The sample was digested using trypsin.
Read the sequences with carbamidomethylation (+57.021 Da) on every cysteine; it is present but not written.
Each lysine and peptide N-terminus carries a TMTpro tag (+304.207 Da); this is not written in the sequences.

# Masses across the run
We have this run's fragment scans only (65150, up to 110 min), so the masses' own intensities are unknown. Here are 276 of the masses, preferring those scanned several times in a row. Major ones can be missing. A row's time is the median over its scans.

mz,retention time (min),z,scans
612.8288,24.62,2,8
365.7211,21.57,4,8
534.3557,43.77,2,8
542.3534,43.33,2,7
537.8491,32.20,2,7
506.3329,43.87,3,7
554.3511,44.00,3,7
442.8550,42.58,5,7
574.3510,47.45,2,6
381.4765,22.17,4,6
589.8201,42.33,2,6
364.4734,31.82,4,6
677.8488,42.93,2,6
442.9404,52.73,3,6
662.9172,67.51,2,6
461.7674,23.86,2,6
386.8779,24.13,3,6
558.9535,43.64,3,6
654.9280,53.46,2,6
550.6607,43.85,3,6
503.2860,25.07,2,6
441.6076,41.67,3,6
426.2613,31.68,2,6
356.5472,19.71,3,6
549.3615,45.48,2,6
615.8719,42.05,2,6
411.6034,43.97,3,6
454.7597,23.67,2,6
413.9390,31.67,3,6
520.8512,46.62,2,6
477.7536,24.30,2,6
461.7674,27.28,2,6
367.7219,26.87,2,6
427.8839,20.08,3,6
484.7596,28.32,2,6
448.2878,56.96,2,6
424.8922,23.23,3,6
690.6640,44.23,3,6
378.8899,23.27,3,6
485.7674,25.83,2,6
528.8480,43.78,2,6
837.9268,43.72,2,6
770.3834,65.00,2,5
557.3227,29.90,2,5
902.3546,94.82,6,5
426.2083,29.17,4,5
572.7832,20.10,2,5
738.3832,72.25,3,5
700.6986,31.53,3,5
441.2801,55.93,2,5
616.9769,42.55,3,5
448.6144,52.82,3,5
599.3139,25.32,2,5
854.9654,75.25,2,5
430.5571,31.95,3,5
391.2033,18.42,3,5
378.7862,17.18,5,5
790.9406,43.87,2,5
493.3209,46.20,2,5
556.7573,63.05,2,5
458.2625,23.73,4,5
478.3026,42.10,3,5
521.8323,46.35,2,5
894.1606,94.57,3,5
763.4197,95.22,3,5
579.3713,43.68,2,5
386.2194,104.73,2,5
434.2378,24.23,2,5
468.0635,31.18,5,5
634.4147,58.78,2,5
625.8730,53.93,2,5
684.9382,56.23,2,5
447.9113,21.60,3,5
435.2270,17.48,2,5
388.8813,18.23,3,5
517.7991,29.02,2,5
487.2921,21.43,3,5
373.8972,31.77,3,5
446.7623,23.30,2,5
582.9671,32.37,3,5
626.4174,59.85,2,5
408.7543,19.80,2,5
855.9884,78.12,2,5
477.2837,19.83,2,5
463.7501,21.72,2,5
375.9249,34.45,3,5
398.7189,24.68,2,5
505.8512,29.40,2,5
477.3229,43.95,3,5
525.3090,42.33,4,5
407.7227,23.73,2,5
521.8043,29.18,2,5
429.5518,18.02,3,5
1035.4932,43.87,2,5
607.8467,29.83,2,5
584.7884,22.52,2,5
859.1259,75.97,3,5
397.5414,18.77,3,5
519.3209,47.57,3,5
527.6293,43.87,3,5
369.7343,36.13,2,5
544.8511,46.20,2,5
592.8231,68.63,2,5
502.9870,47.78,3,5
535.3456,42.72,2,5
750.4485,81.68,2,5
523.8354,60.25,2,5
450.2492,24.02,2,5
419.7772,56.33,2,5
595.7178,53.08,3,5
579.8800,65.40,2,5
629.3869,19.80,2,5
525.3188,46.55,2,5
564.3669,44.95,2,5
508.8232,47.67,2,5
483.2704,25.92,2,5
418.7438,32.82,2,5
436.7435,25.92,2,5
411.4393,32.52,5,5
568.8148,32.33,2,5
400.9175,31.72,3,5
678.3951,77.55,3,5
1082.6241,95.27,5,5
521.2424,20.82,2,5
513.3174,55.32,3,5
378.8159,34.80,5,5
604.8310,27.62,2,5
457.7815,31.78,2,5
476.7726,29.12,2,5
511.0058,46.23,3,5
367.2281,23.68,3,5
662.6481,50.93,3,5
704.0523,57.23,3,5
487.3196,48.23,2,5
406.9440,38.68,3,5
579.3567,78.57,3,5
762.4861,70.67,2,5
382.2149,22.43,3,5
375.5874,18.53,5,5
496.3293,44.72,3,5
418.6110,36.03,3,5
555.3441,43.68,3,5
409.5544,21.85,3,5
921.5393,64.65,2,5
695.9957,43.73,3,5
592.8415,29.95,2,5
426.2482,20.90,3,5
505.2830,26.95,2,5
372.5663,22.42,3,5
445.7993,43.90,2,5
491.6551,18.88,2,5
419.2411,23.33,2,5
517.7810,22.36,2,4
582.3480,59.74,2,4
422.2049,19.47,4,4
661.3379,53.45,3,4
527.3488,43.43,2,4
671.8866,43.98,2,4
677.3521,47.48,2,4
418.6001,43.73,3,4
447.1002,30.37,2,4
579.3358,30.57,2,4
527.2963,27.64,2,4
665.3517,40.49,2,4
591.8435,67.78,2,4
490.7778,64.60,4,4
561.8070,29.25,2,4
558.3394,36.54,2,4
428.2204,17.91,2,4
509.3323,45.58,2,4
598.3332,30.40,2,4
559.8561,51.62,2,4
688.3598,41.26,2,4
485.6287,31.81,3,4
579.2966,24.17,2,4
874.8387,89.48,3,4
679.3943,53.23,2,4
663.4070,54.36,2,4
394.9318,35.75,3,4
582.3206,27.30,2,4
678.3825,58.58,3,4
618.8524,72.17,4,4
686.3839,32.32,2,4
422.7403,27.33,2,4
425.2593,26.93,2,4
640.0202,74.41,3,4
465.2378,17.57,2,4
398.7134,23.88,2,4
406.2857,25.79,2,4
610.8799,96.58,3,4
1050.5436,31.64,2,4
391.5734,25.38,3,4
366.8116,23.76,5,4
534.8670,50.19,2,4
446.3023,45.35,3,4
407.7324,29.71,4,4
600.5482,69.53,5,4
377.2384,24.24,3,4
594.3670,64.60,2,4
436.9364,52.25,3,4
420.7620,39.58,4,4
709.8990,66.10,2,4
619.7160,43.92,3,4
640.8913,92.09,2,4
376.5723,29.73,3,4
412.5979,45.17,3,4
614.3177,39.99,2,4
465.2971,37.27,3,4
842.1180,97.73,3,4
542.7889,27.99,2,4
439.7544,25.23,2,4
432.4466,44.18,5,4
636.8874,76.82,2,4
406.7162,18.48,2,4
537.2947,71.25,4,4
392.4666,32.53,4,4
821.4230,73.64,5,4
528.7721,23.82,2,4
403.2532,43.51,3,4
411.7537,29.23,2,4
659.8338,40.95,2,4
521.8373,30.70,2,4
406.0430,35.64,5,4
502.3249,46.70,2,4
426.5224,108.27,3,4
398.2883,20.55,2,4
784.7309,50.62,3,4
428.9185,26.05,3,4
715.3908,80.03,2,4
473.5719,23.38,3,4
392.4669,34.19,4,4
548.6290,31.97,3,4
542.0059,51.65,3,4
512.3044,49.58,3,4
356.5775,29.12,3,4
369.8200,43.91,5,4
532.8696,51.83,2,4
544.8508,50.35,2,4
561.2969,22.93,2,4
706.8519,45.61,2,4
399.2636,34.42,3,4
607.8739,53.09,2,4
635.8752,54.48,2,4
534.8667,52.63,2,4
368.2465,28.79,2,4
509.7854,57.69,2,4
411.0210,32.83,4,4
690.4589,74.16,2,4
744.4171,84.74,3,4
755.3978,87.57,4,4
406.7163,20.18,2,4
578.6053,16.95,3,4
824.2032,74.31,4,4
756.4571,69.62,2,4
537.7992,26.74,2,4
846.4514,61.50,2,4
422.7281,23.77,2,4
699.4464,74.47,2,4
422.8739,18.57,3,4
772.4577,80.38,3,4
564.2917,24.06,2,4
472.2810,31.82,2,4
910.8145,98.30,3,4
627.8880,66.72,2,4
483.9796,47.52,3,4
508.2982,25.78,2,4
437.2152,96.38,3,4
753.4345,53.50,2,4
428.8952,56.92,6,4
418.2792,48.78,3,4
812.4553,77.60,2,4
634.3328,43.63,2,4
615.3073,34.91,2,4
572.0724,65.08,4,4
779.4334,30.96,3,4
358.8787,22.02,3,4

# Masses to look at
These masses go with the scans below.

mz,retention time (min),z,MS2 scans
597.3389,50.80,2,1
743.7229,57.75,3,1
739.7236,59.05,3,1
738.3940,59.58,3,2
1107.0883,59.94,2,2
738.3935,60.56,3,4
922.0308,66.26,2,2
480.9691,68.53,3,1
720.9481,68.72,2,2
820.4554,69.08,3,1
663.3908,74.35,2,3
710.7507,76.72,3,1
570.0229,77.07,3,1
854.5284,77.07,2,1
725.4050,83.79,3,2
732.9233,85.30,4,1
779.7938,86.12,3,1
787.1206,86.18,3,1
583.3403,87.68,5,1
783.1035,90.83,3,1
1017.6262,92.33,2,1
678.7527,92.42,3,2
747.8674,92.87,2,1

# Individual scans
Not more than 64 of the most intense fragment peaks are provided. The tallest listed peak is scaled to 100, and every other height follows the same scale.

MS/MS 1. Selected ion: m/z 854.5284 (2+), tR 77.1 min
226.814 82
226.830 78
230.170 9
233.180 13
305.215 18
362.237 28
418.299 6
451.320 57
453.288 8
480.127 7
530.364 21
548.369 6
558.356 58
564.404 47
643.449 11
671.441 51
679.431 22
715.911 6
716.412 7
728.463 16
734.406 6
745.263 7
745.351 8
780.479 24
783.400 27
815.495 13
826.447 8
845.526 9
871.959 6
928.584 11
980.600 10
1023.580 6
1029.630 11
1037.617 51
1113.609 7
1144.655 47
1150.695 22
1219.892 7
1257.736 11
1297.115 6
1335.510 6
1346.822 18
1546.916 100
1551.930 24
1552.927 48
Peak annotations: 451.32 = y1 | 564.40 = y2 | 679.43 = y3 | 780.48 = y4 | 980.60 = y6 | 1037.62 = y7 | 1150.70 = y8 | 1346.82 = y10 | 362.24 = b1 | 558.36 = b3 | 671.44 = b4 | 728.46 = b5 | 815.50 = b6 | 928.58 = b7 | 1029.63 = b8 | 1144.66 = b9 | 1257.74 = b10 | 530.36 = a3 | 643.45 = a4 | 845.53 = precursor-H2O²⁺ | 305.22 = intact tag
Best candidate: GPVIGSLTDIK
Certainty: very high, 99%

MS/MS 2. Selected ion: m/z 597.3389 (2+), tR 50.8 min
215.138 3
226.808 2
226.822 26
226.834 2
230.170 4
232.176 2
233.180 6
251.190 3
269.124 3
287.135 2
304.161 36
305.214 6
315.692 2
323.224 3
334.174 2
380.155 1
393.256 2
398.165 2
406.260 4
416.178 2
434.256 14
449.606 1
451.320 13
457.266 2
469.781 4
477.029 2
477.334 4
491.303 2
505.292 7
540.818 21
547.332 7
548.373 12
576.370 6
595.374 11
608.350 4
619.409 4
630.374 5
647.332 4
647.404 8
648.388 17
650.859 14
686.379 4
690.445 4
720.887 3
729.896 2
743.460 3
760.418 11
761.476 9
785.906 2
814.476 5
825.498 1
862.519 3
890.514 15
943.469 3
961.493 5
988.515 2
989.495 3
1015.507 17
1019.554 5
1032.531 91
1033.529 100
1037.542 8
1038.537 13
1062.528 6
Peak annotations: 304.16 = y2 | 647.33 = y5 | 760.42 = y6 | 434.26 = b1 | 648.39 = b3 | 761.48 = b4 | 890.51 = b5 | 1019.55 = b6 | 287.14 = y2-NH3 | 416.18 = y3-NH3 | 630.37 = b3-H2O | 743.46 = b4-H2O | 406.26 = a1 | 862.52 = a5 | 457.27 = internal ITLE | 305.21 = intact tag
Best candidate: EITLEER
Certainty: very high, 99%

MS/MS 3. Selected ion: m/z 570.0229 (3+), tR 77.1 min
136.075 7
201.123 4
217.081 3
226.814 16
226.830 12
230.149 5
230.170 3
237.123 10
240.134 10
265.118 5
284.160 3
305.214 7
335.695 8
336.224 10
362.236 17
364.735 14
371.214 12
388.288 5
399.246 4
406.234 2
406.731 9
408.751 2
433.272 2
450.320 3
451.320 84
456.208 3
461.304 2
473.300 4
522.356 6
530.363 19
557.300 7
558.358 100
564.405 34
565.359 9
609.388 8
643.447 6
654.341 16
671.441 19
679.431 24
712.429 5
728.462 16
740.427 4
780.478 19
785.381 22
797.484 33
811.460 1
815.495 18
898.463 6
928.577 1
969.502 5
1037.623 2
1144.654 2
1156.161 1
The same neutral mass as scan 1, at another charge and at about the same time. Shared peaks include scan 1's b6, b7, b9, y1, y2, y3, y4 and y7.
Peak annotations: 451.32 = y1 | 564.41 = y2 | 679.43 = y3 | 780.48 = y4 | 1037.62 = y7 | 362.24 = b1 | 558.36 = b3 | 671.44 = b4 | 728.46 = b5 | 815.50 = b6 | 928.58 = b7 | 1144.65 = b9 | 797.48 = b6-H2O | 530.36 = a3 | 643.45 = a4 | 201.12 = internal SL | 217.08 = internal TD | 305.21 = intact tag
Best candidate: GPVIGSLTDIK
Certainty: very high, 99%

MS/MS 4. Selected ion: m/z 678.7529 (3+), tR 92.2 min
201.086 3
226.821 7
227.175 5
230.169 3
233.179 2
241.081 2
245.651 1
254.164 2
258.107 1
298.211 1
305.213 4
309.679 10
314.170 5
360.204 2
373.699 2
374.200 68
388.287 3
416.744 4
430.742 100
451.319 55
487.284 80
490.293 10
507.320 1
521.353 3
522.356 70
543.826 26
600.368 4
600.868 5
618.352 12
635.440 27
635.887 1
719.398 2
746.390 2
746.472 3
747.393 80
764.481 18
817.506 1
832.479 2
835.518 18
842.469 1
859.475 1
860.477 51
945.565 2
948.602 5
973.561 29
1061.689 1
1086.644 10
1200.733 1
Peak annotations: 451.32 = y1 | 522.36 = y2 | 635.44 = y3 | 764.48 = y4 | 835.52 = y5 | 948.60 = y6 | 1061.69 = y7 | 490.29 = b3 | 618.35 = b4 | 747.39 = b5 | 860.48 = b6 | 973.56 = b7 | 1086.64 = b8 | 746.47 = y4-H2O | 817.51 = y5-H2O | 842.47 = b6-H2O | 719.40 = a5 | 832.48 = a6 | 945.57 = a7 | 201.09 = internal AE | 227.18 = internal LL | 258.11 = internal QE | 298.21 = internal LLA | 314.17 = internal LAE | 305.21 = intact tag
Best candidate: GGAQELLLLAELAK
Certainty: very high, 99%

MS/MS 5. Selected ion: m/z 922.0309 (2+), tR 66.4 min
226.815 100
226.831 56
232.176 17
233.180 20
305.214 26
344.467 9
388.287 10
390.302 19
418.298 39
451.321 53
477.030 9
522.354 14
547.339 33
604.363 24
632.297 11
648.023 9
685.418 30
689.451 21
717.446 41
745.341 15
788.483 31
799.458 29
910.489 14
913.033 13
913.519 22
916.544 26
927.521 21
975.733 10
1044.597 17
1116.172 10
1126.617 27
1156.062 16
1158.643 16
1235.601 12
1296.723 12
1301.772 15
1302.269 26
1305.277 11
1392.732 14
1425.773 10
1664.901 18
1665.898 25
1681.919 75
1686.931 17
Peak annotations: 451.32 = y1 | 685.42 = y3 | 799.46 = y4 | 927.52 = y5 | 1126.62 = y7 | 1296.72 = y9 | 1425.77 = y10 | 418.30 = b1 | 547.34 = b2 | 604.36 = b3 | 717.45 = b4 | 788.48 = b5 | 916.54 = b6 | 1044.60 = b7 | 1158.64 = b8 | 1392.73 = b10 | 910.49 = y5-NH3 | 390.30 = a1 | 689.45 = a4 | 913.03 = precursor-H2O²⁺ | 913.52 = precursor-NH3²⁺ | 305.21 = intact tag
Best candidate: LQ[Deamidated]GIAQQNSFK
Certainty: very high, 99%

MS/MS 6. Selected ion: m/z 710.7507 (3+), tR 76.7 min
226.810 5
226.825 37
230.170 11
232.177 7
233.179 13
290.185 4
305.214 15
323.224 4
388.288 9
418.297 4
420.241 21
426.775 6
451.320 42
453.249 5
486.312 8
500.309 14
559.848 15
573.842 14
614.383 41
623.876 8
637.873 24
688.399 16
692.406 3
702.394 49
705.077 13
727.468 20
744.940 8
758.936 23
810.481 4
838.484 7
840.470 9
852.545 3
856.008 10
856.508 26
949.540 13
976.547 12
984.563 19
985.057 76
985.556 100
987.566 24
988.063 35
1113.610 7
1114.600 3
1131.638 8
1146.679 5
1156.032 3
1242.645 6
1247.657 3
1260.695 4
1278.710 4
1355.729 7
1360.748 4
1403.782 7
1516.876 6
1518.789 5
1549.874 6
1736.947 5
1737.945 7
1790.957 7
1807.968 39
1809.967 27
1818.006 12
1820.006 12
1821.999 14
Peak annotations: 451.32 = y1 | 614.38 = y2 | 727.47 = y3 | 856.51 = y4 | 984.56 = y5 | 1131.64 = y6 | 1278.71 = y7 | 856.01 = y8²⁺ | 420.24 = b1 | 852.55 = b2 | 426.78 = b2²⁺ | 500.31 = b3²⁺ | 1146.68 = b4 | 573.84 = b4²⁺ | 637.87 = b5²⁺ | 1403.78 = b6 | 702.39 = b6²⁺ | 1516.88 = b7 | 758.94 = b7²⁺ | 840.47 = b8²⁺ | 1114.60 = y6-NH3 | 1260.70 = y7-H2O | 705.08 = precursor-NH3³⁺ | 305.21 = intact tag
Best candidate: DKFFQELYK
Certainty: very high, 99%

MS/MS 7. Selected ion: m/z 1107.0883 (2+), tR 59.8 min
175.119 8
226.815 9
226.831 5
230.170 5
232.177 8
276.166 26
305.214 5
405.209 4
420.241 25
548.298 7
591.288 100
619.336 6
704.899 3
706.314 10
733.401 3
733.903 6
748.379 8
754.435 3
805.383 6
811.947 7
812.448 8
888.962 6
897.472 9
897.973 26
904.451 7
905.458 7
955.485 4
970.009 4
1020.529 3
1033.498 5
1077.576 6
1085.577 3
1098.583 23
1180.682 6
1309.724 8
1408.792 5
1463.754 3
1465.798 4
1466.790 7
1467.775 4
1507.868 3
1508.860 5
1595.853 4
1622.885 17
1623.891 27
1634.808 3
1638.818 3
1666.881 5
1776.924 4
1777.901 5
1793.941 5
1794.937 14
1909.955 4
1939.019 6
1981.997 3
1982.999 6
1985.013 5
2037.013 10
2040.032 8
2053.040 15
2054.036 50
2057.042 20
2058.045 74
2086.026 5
Peak annotations: 175.12 = y1 | 276.17 = y2 | 405.21 = y3 | 591.29 = y4 | 706.31 = y5 | 805.38 = y6 | 904.45 = y7 | 1033.50 = y8 | 1465.80 = y9 | 733.40 = y9²⁺ | 1793.94 = y12 | 897.47 = y12²⁺ | 420.24 = b1 | 548.30 = b2 | 619.34 = b3 | 748.38 = b4 | 1180.68 = b5 | 1309.72 = b6 | 1408.79 = b7 | 704.90 = b7²⁺ | 1507.87 = b8 | 754.44 = b8²⁺ | 1622.89 = b9 | 811.95 = b9²⁺ | 888.96 = y12-NH3²⁺ | 1098.58 = precursor-NH3²⁺ | 305.21 = intact tag | 812.45 = b9²⁺ M+1 | 905.46 = y7 M+1 | 1466.79 = y9 M+1 | 1623.89 = b9 M+1
Best candidate: DQAEKEVVDWETR
Certainty: very high, 99%

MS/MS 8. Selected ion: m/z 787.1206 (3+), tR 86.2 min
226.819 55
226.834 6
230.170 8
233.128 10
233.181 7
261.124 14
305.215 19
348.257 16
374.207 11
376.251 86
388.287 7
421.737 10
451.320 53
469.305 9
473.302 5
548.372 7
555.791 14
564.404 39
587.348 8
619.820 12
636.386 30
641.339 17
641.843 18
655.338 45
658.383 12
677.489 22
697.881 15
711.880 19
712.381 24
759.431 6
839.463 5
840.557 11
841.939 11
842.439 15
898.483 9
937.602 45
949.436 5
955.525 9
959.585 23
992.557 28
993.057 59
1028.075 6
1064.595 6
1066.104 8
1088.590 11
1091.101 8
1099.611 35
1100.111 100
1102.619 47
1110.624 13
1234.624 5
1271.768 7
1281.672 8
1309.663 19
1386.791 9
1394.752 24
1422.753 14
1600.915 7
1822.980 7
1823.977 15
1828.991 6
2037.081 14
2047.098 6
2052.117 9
Peak annotations: nothing assigned
Best candidate: not identified

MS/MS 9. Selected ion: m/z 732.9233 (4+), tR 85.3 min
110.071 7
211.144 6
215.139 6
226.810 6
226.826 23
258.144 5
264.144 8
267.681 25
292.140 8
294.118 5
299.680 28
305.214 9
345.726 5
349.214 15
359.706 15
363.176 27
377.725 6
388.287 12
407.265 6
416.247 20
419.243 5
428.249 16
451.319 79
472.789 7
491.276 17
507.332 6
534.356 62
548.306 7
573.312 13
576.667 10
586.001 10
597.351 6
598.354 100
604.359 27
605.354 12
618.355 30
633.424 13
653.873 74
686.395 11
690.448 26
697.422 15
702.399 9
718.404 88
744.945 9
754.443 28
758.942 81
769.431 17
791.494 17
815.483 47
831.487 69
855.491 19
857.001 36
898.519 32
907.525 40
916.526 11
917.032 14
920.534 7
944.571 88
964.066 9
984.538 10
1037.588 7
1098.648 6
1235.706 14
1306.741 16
Peak annotations: 451.32 = y1 | 598.35 = y2 | 299.68 = y2²⁺ | 697.42 = y3 | 349.21 = y3²⁺ | 754.44 = y4 | 377.73 = y4²⁺ | 855.49 = y5 | 428.25 = y5²⁺ | 984.54 = y6 | 491.28 = b2 | 604.36 = b3 | 718.40 = b4 | 831.49 = b5 | 944.57 = b6 | 1098.65 = b8 | 1235.71 = b9 | 618.36 = b9²⁺ | 1306.74 = b10 | 653.87 = b10²⁺ | 702.40 = b11²⁺ | 758.94 = b12²⁺ | 815.48 = b13²⁺ | 916.53 = b15²⁺ | 1037.59 = b17²⁺ | 534.36 = y2-CH4SO | 267.68 = y2-CH4SO²⁺ | 633.42 = y3-CH4SO | 690.45 = y4-CH4SO | 345.73 = y4-CH4SO²⁺ | 791.49 = y5-CH4SO | 419.24 = y5-H2O²⁺ | 920.53 = y6-CH4SO | 857.00 = b14-H2O²⁺ | 907.53 = b15-H2O²⁺ | 964.07 = b16-H2O²⁺ | 211.14 = internal LP | 215.14 = internal IT | 258.14 = internal TGV | 292.14 = internal PGH | 363.18 = internal PGHA | 573.31 = internal PGHAPL | 110.07 = imm H | 305.21 = intact tag | 917.03 = b15²⁺ M+1
Best candidate: GELNILPGHAPLITTLETGVM[Oxidation]K
Certainty: very high, 99%

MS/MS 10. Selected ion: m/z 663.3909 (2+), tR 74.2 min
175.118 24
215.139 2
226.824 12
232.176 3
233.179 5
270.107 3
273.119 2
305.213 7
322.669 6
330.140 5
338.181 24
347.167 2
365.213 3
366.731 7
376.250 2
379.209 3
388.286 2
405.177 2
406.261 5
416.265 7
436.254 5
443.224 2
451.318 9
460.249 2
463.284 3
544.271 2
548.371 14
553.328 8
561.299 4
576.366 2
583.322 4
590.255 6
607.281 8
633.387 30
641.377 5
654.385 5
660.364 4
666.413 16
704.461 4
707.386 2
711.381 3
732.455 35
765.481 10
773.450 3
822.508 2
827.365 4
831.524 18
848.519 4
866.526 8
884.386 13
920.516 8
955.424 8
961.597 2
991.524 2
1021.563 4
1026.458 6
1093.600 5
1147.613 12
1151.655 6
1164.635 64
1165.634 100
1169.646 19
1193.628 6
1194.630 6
Peak annotations: 175.12 = y1 | 347.17 = y3 | 460.25 = y4 | 561.30 = y5 | 660.36 = y6 | 773.45 = y7 | 920.52 = y8 | 406.26 = b1 | 553.33 = b2 | 666.41 = b3 | 765.48 = b4 | 866.53 = b5 | 1151.66 = b8 | 273.12 = y2-NH3 | 330.14 = y3-NH3 | 443.22 = y4-NH3 | 544.27 = y5-NH3 | 848.52 = b5-H2O | 961.60 = b6-H2O | 654.39 = precursor-H2O²⁺ | 305.21 = intact tag
Best candidate: TFLVTIGDR
Certainty: very high, 99%
Likely co-fragmented peptide: ASLGVVMAAGGYPGDYR, charge 3, m/z 663.35; its peaks: 338.18 = y2 | 463.28 = b2 | 576.37 = b3 | 607.28 = y5 | 633.39 = b4 | 732.46 = b5 | 827.37 = y7 | 831.52 = b6 | 884.39 = y8 | 955.42 = y9 | 1026.46 = y10

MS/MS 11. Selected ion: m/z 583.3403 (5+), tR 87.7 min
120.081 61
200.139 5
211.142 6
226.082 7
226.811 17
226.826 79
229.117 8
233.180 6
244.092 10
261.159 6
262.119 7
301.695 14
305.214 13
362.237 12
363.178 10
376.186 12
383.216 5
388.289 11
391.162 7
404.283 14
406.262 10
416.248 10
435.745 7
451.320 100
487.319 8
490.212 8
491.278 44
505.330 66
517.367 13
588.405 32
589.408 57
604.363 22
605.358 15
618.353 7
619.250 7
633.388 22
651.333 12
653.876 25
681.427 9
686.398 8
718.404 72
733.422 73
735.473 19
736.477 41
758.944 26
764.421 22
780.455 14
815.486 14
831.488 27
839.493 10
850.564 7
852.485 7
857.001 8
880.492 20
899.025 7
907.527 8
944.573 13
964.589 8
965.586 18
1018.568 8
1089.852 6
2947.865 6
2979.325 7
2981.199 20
Compared with scan 9, the neutral mass is about 16.00 Da lighter. Shared peaks include that scan's b4, b5, b6, b9²⁺, b10²⁺, b12²⁺, b13²⁺ and y1. Moved by the same mass: that scan's y3 to 681.43, y5 to 839.49.
Peak annotations: 451.32 = y1 | 681.43 = y3 | 839.49 = y5 | 362.24 = b1 | 491.28 = b2 | 604.36 = b3 | 718.40 = b4 | 831.49 = b5 | 944.57 = b6 | 618.35 = b9²⁺ | 653.88 = b10²⁺ | 758.94 = b12²⁺ | 815.49 = b13²⁺ | 899.03 = y14-H2O²⁺ | 857.00 = b14-H2O²⁺ | 907.53 = b15-H2O²⁺ | 363.18 = internal PGHA | 305.21 = intact tag
Best candidate: GELNILPGHAPLITTLETGVMK
Certainty: very high, 99%

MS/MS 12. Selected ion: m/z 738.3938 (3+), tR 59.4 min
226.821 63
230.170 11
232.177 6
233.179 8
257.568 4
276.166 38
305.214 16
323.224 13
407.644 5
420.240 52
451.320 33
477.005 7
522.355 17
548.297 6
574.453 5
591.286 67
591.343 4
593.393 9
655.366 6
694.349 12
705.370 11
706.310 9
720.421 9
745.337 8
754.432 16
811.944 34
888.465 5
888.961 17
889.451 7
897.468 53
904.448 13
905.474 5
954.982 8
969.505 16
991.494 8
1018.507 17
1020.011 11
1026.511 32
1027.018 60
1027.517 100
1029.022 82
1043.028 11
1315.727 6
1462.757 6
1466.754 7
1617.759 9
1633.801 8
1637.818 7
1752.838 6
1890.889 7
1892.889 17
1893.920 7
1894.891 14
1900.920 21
Same neutral mass as scan 7, in a different charge state and at about the same time. Shared peaks include that scan's b2, b8²⁺, b9²⁺, y2, y4, y5, y7 and y12²⁺.
Peak annotations: 276.17 = y2 | 591.29 = y4 | 706.31 = y5 | 904.45 = y7 | 897.47 = y12²⁺ | 420.24 = b1 | 548.30 = b2 | 655.37 = b6²⁺ | 754.43 = b8²⁺ | 811.94 = b9²⁺ | 969.51 = b11²⁺ | 888.47 = y12-H2O²⁺ | 888.96 = y12-NH3²⁺ | 591.34 = a3 | 305.21 = intact tag
Best candidate: DQAEKEVVDWETR
Certainty: very high, 99%

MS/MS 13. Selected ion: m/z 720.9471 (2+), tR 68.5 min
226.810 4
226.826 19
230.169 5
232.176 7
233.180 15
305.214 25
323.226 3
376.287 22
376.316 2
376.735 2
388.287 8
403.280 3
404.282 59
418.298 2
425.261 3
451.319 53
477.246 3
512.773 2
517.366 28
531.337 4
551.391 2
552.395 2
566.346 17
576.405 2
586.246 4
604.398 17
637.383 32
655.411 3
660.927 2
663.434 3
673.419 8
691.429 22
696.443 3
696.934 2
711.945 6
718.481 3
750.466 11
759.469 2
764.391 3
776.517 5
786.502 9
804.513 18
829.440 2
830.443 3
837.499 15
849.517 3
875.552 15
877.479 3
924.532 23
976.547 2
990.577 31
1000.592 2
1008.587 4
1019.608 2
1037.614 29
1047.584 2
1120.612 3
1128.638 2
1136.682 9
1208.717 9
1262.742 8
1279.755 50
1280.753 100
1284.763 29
Peak annotations: 451.32 = y1 | 566.35 = y2 | 637.38 = y3 | 750.47 = y4 | 837.50 = y5 | 924.53 = y6 | 1037.61 = y7 | 404.28 = b1 | 517.37 = b2 | 604.40 = b3 | 691.43 = b4 | 804.51 = b5 | 875.55 = b6 | 990.58 = b7 | 1019.61 = y7-H2O | 673.42 = b4-H2O | 786.50 = b5-H2O | 376.29 = a1 | 576.41 = a3 | 663.43 = a4 | 776.52 = a5 | 711.95 = precursor-H2O²⁺ | 305.21 = intact tag
Best candidate: VLSSIADK
Certainty: very high, 99%

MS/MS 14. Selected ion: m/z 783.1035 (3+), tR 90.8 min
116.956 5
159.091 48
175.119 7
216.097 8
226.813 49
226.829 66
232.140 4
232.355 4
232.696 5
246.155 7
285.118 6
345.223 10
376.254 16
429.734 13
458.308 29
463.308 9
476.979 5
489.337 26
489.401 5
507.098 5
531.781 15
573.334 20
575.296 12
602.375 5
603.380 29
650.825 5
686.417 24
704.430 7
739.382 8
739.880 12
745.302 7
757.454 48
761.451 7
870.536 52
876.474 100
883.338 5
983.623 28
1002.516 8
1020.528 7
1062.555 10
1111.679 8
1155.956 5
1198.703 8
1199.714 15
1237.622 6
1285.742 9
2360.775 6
Peak annotations: 175.12 = y1 | 246.16 = y2 | 345.22 = y3 | 458.31 = y4 | 573.33 = y5 | 686.42 = y6 | 757.45 = y7 | 870.54 = y8 | 983.62 = y9 | 1111.68 = y10 | 1198.70 = y11 | 1285.74 = y12 | 376.25 = b1 | 489.34 = b2 | 603.38 = b3 | 704.43 = b4 | 761.45 = b5 | 876.47 = b6 | 1062.56 = b7 | 216.10 = internal NT | 159.09 = imm W
Best candidate: AINTGDWSSQLLALDLVAR
Certainty: very high, 99%

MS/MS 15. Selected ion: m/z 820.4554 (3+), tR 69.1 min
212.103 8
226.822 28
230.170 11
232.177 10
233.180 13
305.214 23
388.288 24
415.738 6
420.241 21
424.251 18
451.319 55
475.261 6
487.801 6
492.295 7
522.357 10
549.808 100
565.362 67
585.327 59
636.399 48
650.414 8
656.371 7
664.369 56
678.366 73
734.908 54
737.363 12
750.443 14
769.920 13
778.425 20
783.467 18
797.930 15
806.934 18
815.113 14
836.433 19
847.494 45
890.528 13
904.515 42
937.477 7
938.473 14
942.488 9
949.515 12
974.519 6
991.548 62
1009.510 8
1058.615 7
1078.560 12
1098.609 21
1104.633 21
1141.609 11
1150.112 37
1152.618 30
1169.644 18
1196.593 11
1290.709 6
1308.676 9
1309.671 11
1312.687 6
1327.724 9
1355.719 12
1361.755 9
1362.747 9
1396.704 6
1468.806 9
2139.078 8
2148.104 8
Peak annotations: 451.32 = y1 | 565.36 = y2 | 636.40 = y3 | 750.44 = y4 | 847.49 = y5 | 424.25 = y5²⁺ | 904.52 = y6 | 991.55 = y7 | 1104.63 = y8 | 1290.71 = y9 | 1361.76 = y10 | 420.24 = b1 | 492.30 = b3²⁺ | 1098.61 = b4 | 549.81 = b4²⁺ | 1169.64 = b5 | 585.33 = b5²⁺ | 1355.72 = b6 | 678.37 = b6²⁺ | 1468.81 = b7 | 734.91 = b7²⁺ | 778.43 = b8²⁺ | 806.93 = b9²⁺ | 415.74 = y5-NH3²⁺ | 974.52 = y7-NH3 | 1152.62 = b5-NH3 | 797.93 = b9-H2O²⁺ | 1327.72 = a6 | 212.10 = internal PN | 305.21 = intact tag | 1362.75 = y10 M+1
Best candidate: DKMDAWLSGPNANK
Certainty: very high, 99%
Likely co-fragmented peptide: ESTDVLEEQDQVFANK, charge 3, m/z 820.76; its peaks: 737.36 = b4 | 783.47 = y4 | 836.43 = b5 | 949.52 = b6 | 1078.56 = b7

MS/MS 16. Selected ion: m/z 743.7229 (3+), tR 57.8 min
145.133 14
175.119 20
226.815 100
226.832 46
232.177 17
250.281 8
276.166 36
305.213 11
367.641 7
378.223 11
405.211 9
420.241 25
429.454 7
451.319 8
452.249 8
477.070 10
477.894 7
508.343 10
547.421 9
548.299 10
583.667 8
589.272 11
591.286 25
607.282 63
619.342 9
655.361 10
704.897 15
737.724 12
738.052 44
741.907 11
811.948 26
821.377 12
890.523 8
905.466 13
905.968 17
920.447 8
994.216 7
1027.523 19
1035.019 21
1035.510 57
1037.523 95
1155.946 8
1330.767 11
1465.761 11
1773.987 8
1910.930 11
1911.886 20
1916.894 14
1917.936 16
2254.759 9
Relative to scan 7, the neutral mass is about 15.98 Da heavier. The peaks in common include scan 7's b1, b2, b3, b7²⁺, b9²⁺, y1, y2 and y3. Shifted by that mass, divided by the ion's charge: scan 7's y4 to 607.28, y6 to 821.38, y7 to 920.45, y12²⁺ to 905.47.
Peak annotations: 175.12 = y1 | 276.17 = y2 | 405.21 = y3 | 607.28 = y4 | 821.38 = y6 | 920.45 = y7 | 905.47 = y12²⁺ | 420.24 = b1 | 548.30 = b2 | 619.34 = b3 | 655.36 = b6²⁺ | 704.90 = b7²⁺ | 811.95 = b9²⁺ | 589.27 = y4-H2O | 737.72 = precursor-H2O³⁺ | 738.05 = precursor-NH3³⁺ | 305.21 = intact tag | 905.97 = y12²⁺ M+1
Best candidate: DQAEKEVVDW[Oxidation]ETR
Certainty: high, 90%

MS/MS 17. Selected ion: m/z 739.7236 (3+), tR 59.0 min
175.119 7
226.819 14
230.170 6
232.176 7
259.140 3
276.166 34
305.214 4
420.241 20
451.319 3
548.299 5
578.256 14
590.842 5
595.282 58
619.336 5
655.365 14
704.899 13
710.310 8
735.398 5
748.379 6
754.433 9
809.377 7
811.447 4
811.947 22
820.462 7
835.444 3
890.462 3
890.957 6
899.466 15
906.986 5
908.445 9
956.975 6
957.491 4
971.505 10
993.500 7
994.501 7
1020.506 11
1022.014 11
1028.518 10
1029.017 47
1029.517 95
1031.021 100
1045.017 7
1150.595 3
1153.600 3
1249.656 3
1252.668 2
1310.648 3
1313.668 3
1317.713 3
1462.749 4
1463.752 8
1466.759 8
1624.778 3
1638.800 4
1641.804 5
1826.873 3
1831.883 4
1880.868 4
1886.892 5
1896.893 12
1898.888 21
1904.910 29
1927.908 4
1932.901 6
Relative to scan 7, this peptide measures about 3.99 Da heavier. Recurring here: scan 7's b2, b3, b4, b7²⁺, b8²⁺, b9²⁺, y1 and y2. Moved by the same mass, divided by the ion's charge: scan 7's y4 to 595.28, y5 to 710.31, y6 to 809.38, y7 to 908.45, y9²⁺ to 735.40.
Peak annotations: 175.12 = y1 | 276.17 = y2 | 595.28 = y4 | 710.31 = y5 | 809.38 = y6 | 908.45 = y7 | 735.40 = y9²⁺ | 835.44 = y11²⁺ | 899.47 = y12²⁺ | 420.24 = b1 | 548.30 = b2 | 619.34 = b3 | 748.38 = b4 | 590.84 = b5²⁺ | 655.37 = b6²⁺ | 704.90 = b7²⁺ | 754.43 = b8²⁺ | 811.95 = b9²⁺ | 906.99 = b10²⁺ | 971.51 = b11²⁺ | 259.14 = y2-NH3 | 578.26 = y4-NH3 | 890.46 = y12-H2O²⁺ | 890.96 = y12-NH3²⁺ | 305.21 = intact tag
Best candidate: DQAEKEVVDW[Trp->Kynurenin]ETR
Certainty: high, 90%

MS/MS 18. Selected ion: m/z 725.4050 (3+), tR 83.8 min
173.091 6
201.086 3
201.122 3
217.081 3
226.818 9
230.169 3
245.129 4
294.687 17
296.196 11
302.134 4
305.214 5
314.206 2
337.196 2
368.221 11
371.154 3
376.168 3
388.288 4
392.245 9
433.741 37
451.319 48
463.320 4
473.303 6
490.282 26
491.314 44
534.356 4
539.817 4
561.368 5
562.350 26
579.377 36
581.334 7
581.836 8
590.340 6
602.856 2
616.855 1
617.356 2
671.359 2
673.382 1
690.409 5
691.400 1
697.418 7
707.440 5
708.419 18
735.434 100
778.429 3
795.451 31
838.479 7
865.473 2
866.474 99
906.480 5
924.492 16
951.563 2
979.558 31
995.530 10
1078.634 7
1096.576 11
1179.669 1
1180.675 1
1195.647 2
Peak annotations: 451.32 = y1 | 579.38 = y2 | 708.42 = y3 | 795.45 = y4 | 924.49 = y5 | 995.53 = y6 | 1096.58 = y7 | 1195.65 = y8 | 392.25 = b1 | 491.31 = b2 | 735.43 = b4 | 866.47 = b5 | 979.56 = b6 | 1078.63 = b7 | 1179.67 = b8 | 561.37 = y2-H2O | 562.35 = y2-NH3 | 690.41 = y3-H2O | 778.43 = y4-NH3 | 906.48 = y5-H2O | 473.30 = b2-H2O | 463.32 = a2 | 707.44 = a4 | 838.48 = a5 | 951.56 = a6 | 173.09 = internal TA | 201.09 = internal AE | 201.12 = internal VT | 217.08 = internal ES | 245.13 = internal PF | 296.20 = internal LVT-H2O | 302.13 = internal TAE | 314.21 = internal LVT | 376.17 = internal PFM | 305.21 = intact tag | 1180.68 = b8 M+1
Best candidate: SVPFMLVTAESEQK
Certainty: very high, 99%

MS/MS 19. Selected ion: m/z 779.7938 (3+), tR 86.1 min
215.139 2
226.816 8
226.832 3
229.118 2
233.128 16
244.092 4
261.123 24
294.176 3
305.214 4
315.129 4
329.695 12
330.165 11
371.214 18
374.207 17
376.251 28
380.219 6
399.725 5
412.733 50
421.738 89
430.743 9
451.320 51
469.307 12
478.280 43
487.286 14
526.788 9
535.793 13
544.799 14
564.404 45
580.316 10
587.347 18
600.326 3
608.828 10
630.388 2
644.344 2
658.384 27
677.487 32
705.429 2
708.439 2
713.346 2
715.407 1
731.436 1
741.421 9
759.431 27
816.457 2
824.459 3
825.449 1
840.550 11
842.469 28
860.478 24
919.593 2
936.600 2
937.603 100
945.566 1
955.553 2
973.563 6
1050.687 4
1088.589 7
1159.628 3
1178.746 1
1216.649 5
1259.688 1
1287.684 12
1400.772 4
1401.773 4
Peak annotations: 451.32 = y1 | 564.40 = y2 | 677.49 = y3 | 840.55 = y4 | 937.60 = y5 | 469.31 = y5²⁺ | 1050.69 = y6 | 1178.75 = y8 | 376.25 = b1 | 587.35 = b3 | 658.38 = b4 | 759.43 = b5 | 860.48 = b6 | 973.56 = b7 | 1088.59 = b8 | 1159.63 = b9 | 1216.65 = b10 | 1287.68 = b11 | 1400.77 = b12 | 741.42 = b5-H2O | 842.47 = b6-H2O | 955.55 = b7-H2O | 630.39 = a4 | 731.44 = a5 | 945.57 = a7 | 1259.69 = a11 | 215.14 = internal TI | 229.12 = internal ID | 233.13 = internal PY-CO | 244.09 = internal DAG | 261.12 = internal PY | 315.13 = internal DAGA | 330.17 = internal TID | 374.21 = internal IPY | 305.21 = intact tag | 1401.77 = b12 M+1
Best candidate: APNATTIDAGAIPYLLK
Certainty: very high, 99%

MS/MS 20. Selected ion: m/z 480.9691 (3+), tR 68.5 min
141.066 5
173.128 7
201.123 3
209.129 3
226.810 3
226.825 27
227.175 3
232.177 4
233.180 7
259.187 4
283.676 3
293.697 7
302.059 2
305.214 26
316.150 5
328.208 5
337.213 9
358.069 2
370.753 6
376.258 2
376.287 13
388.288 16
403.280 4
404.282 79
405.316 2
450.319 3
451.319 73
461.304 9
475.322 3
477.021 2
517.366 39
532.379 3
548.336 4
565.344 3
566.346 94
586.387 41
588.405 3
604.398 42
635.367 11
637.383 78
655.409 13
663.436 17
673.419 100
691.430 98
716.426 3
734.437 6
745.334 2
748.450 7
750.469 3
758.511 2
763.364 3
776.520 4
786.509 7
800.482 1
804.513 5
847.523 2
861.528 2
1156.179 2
Same neutral mass as scan 13, in a different charge state and at about the same time. Shared peaks include scan 13's b2, b3, b4, b5, y1, y2, y3 and y4.
Peak annotations: 451.32 = y1 | 566.35 = y2 | 283.68 = y2²⁺ | 637.38 = y3 | 750.47 = y4 | 404.28 = b1 | 517.37 = b2 | 604.40 = b3 | 691.43 = b4 | 804.51 = b5 | 548.34 = y2-H2O | 586.39 = b3-H2O | 673.42 = b4-H2O | 786.51 = b5-H2O | 376.29 = a1 | 663.44 = a4 | 776.52 = a5 | 173.13 = internal LS-CO | 201.12 = internal LS | 305.21 = intact tag
Best candidate: VLSSIADK
Certainty: very high, 99%

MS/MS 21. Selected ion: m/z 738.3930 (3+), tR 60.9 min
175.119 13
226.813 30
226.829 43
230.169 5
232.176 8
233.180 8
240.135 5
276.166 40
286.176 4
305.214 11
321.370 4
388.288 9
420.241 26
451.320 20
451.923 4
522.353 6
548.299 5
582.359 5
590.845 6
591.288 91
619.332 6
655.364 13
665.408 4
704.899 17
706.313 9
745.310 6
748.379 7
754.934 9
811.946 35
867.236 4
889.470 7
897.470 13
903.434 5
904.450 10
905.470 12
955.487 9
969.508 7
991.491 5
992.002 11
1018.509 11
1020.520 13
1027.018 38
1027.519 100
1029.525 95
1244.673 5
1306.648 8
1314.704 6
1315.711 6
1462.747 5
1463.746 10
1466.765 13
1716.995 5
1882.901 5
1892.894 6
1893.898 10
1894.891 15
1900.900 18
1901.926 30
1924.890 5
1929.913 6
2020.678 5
The same precursor as scan 12, but 2 min later. The peaks in common include that scan's b6²⁺, b9²⁺, b11²⁺, y2, y4, y5, y7 and y12²⁺.
Peak annotations: 175.12 = y1 | 276.17 = y2 | 591.29 = y4 | 706.31 = y5 | 904.45 = y7 | 897.47 = y12²⁺ | 420.24 = b1 | 548.30 = b2 | 619.33 = b3 | 748.38 = b4 | 590.85 = b5²⁺ | 655.36 = b6²⁺ | 704.90 = b7²⁺ | 811.95 = b9²⁺ | 969.51 = b11²⁺ | 305.21 = intact tag
Best candidate: DQAEKEVVDWETR
Certainty: very high, 99%

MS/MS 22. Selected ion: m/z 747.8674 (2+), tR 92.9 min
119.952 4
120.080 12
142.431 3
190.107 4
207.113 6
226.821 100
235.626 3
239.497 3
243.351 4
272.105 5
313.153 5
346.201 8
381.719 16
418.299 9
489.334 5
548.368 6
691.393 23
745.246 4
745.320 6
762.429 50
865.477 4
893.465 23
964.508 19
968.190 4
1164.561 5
Peak annotations: 313.15 = y2 | 418.30 = b1 | 489.33 = b2 | 691.39 = b4 | 762.43 = b5 | 893.47 = b6 | 964.51 = b7 | 1164.56 = b9-H2O | 548.37 = a3 | 865.48 = a6 | 120.08 = imm F
Best candidate: IASDAMAMSFF
Certainty: very high, 99%

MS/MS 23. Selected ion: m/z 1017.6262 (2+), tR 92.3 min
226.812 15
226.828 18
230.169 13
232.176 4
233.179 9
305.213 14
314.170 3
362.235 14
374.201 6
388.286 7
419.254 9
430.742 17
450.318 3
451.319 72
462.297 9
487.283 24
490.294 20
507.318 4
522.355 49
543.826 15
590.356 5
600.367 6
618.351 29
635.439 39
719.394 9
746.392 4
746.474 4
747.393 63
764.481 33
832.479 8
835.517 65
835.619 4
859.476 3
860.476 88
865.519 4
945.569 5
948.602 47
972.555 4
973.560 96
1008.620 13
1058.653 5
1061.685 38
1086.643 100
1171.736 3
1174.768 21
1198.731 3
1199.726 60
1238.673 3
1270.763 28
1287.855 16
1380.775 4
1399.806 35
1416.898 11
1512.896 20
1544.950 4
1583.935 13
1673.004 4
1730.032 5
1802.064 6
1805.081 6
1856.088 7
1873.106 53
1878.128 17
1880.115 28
Same neutral mass as scan 4, at another charge and at about the same time. The peaks in common include that scan's b8, y1, y2, y3, y4, y5, y6 and y7.
Peak annotations: 451.32 = y1 | 522.36 = y2 | 635.44 = y3 | 764.48 = y4 | 835.52 = y5 | 948.60 = y6 | 1061.69 = y7 | 1174.77 = y8 | 1287.86 = y9 | 1416.90 = y10 | 1544.95 = y11 | 1673.00 = y13 | 362.24 = b1 | 419.25 = b2 | 490.29 = b3 | 618.35 = b4 | 747.39 = b5 | 860.48 = b6 | 973.56 = b7 | 1086.64 = b8 | 1199.73 = b9 | 1270.76 = b10 | 1399.81 = b11 | 1512.90 = b12 | 1583.94 = b13 | 746.47 = y4-H2O | 462.30 = a3 | 590.36 = a4 | 719.39 = a5 | 832.48 = a6 | 945.57 = a7 | 1058.65 = a8 | 1171.74 = a9 | 1008.62 = precursor-H2O²⁺ | 314.17 = internal LAE | 305.21 = intact tag
Best candidate: GGAQELLLLAELAK
Certainty: very high, 99%

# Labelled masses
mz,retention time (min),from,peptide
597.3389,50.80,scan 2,EITLEER
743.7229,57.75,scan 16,DQAEKEVVDW[Oxidation]ETR
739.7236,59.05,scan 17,DQAEKEVVDW[Trp->Kynurenin]ETR
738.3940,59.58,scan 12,DQAEKEVVDWETR
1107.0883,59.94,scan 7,DQAEKEVVDWETR
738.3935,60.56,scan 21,DQAEKEVVDWETR
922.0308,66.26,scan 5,LQ[Deamidated]GIAQQNSFK
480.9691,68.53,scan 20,VLSSIADK
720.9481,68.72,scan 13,VLSSIADK
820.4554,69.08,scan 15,DKMDAWLSGPNANK
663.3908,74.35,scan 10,TFLVTIGDR
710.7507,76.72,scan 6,DKFFQELYK
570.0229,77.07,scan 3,GPVIGSLTDIK
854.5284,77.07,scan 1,GPVIGSLTDIK
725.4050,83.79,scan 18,SVPFMLVTAESEQK
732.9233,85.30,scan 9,GELNILPGHAPLITTLETGVM[Oxidation]K
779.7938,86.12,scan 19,APNATTIDAGAIPYLLK
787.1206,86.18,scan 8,unknown
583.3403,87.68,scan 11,GELNILPGHAPLITTLETGVMK
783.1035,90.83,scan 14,AINTGDWSSQLLALDLVAR
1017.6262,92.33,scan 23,GGAQELLLLAELAK
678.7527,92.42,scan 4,GGAQELLLLAELAK
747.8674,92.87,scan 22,IASDAMAMSFF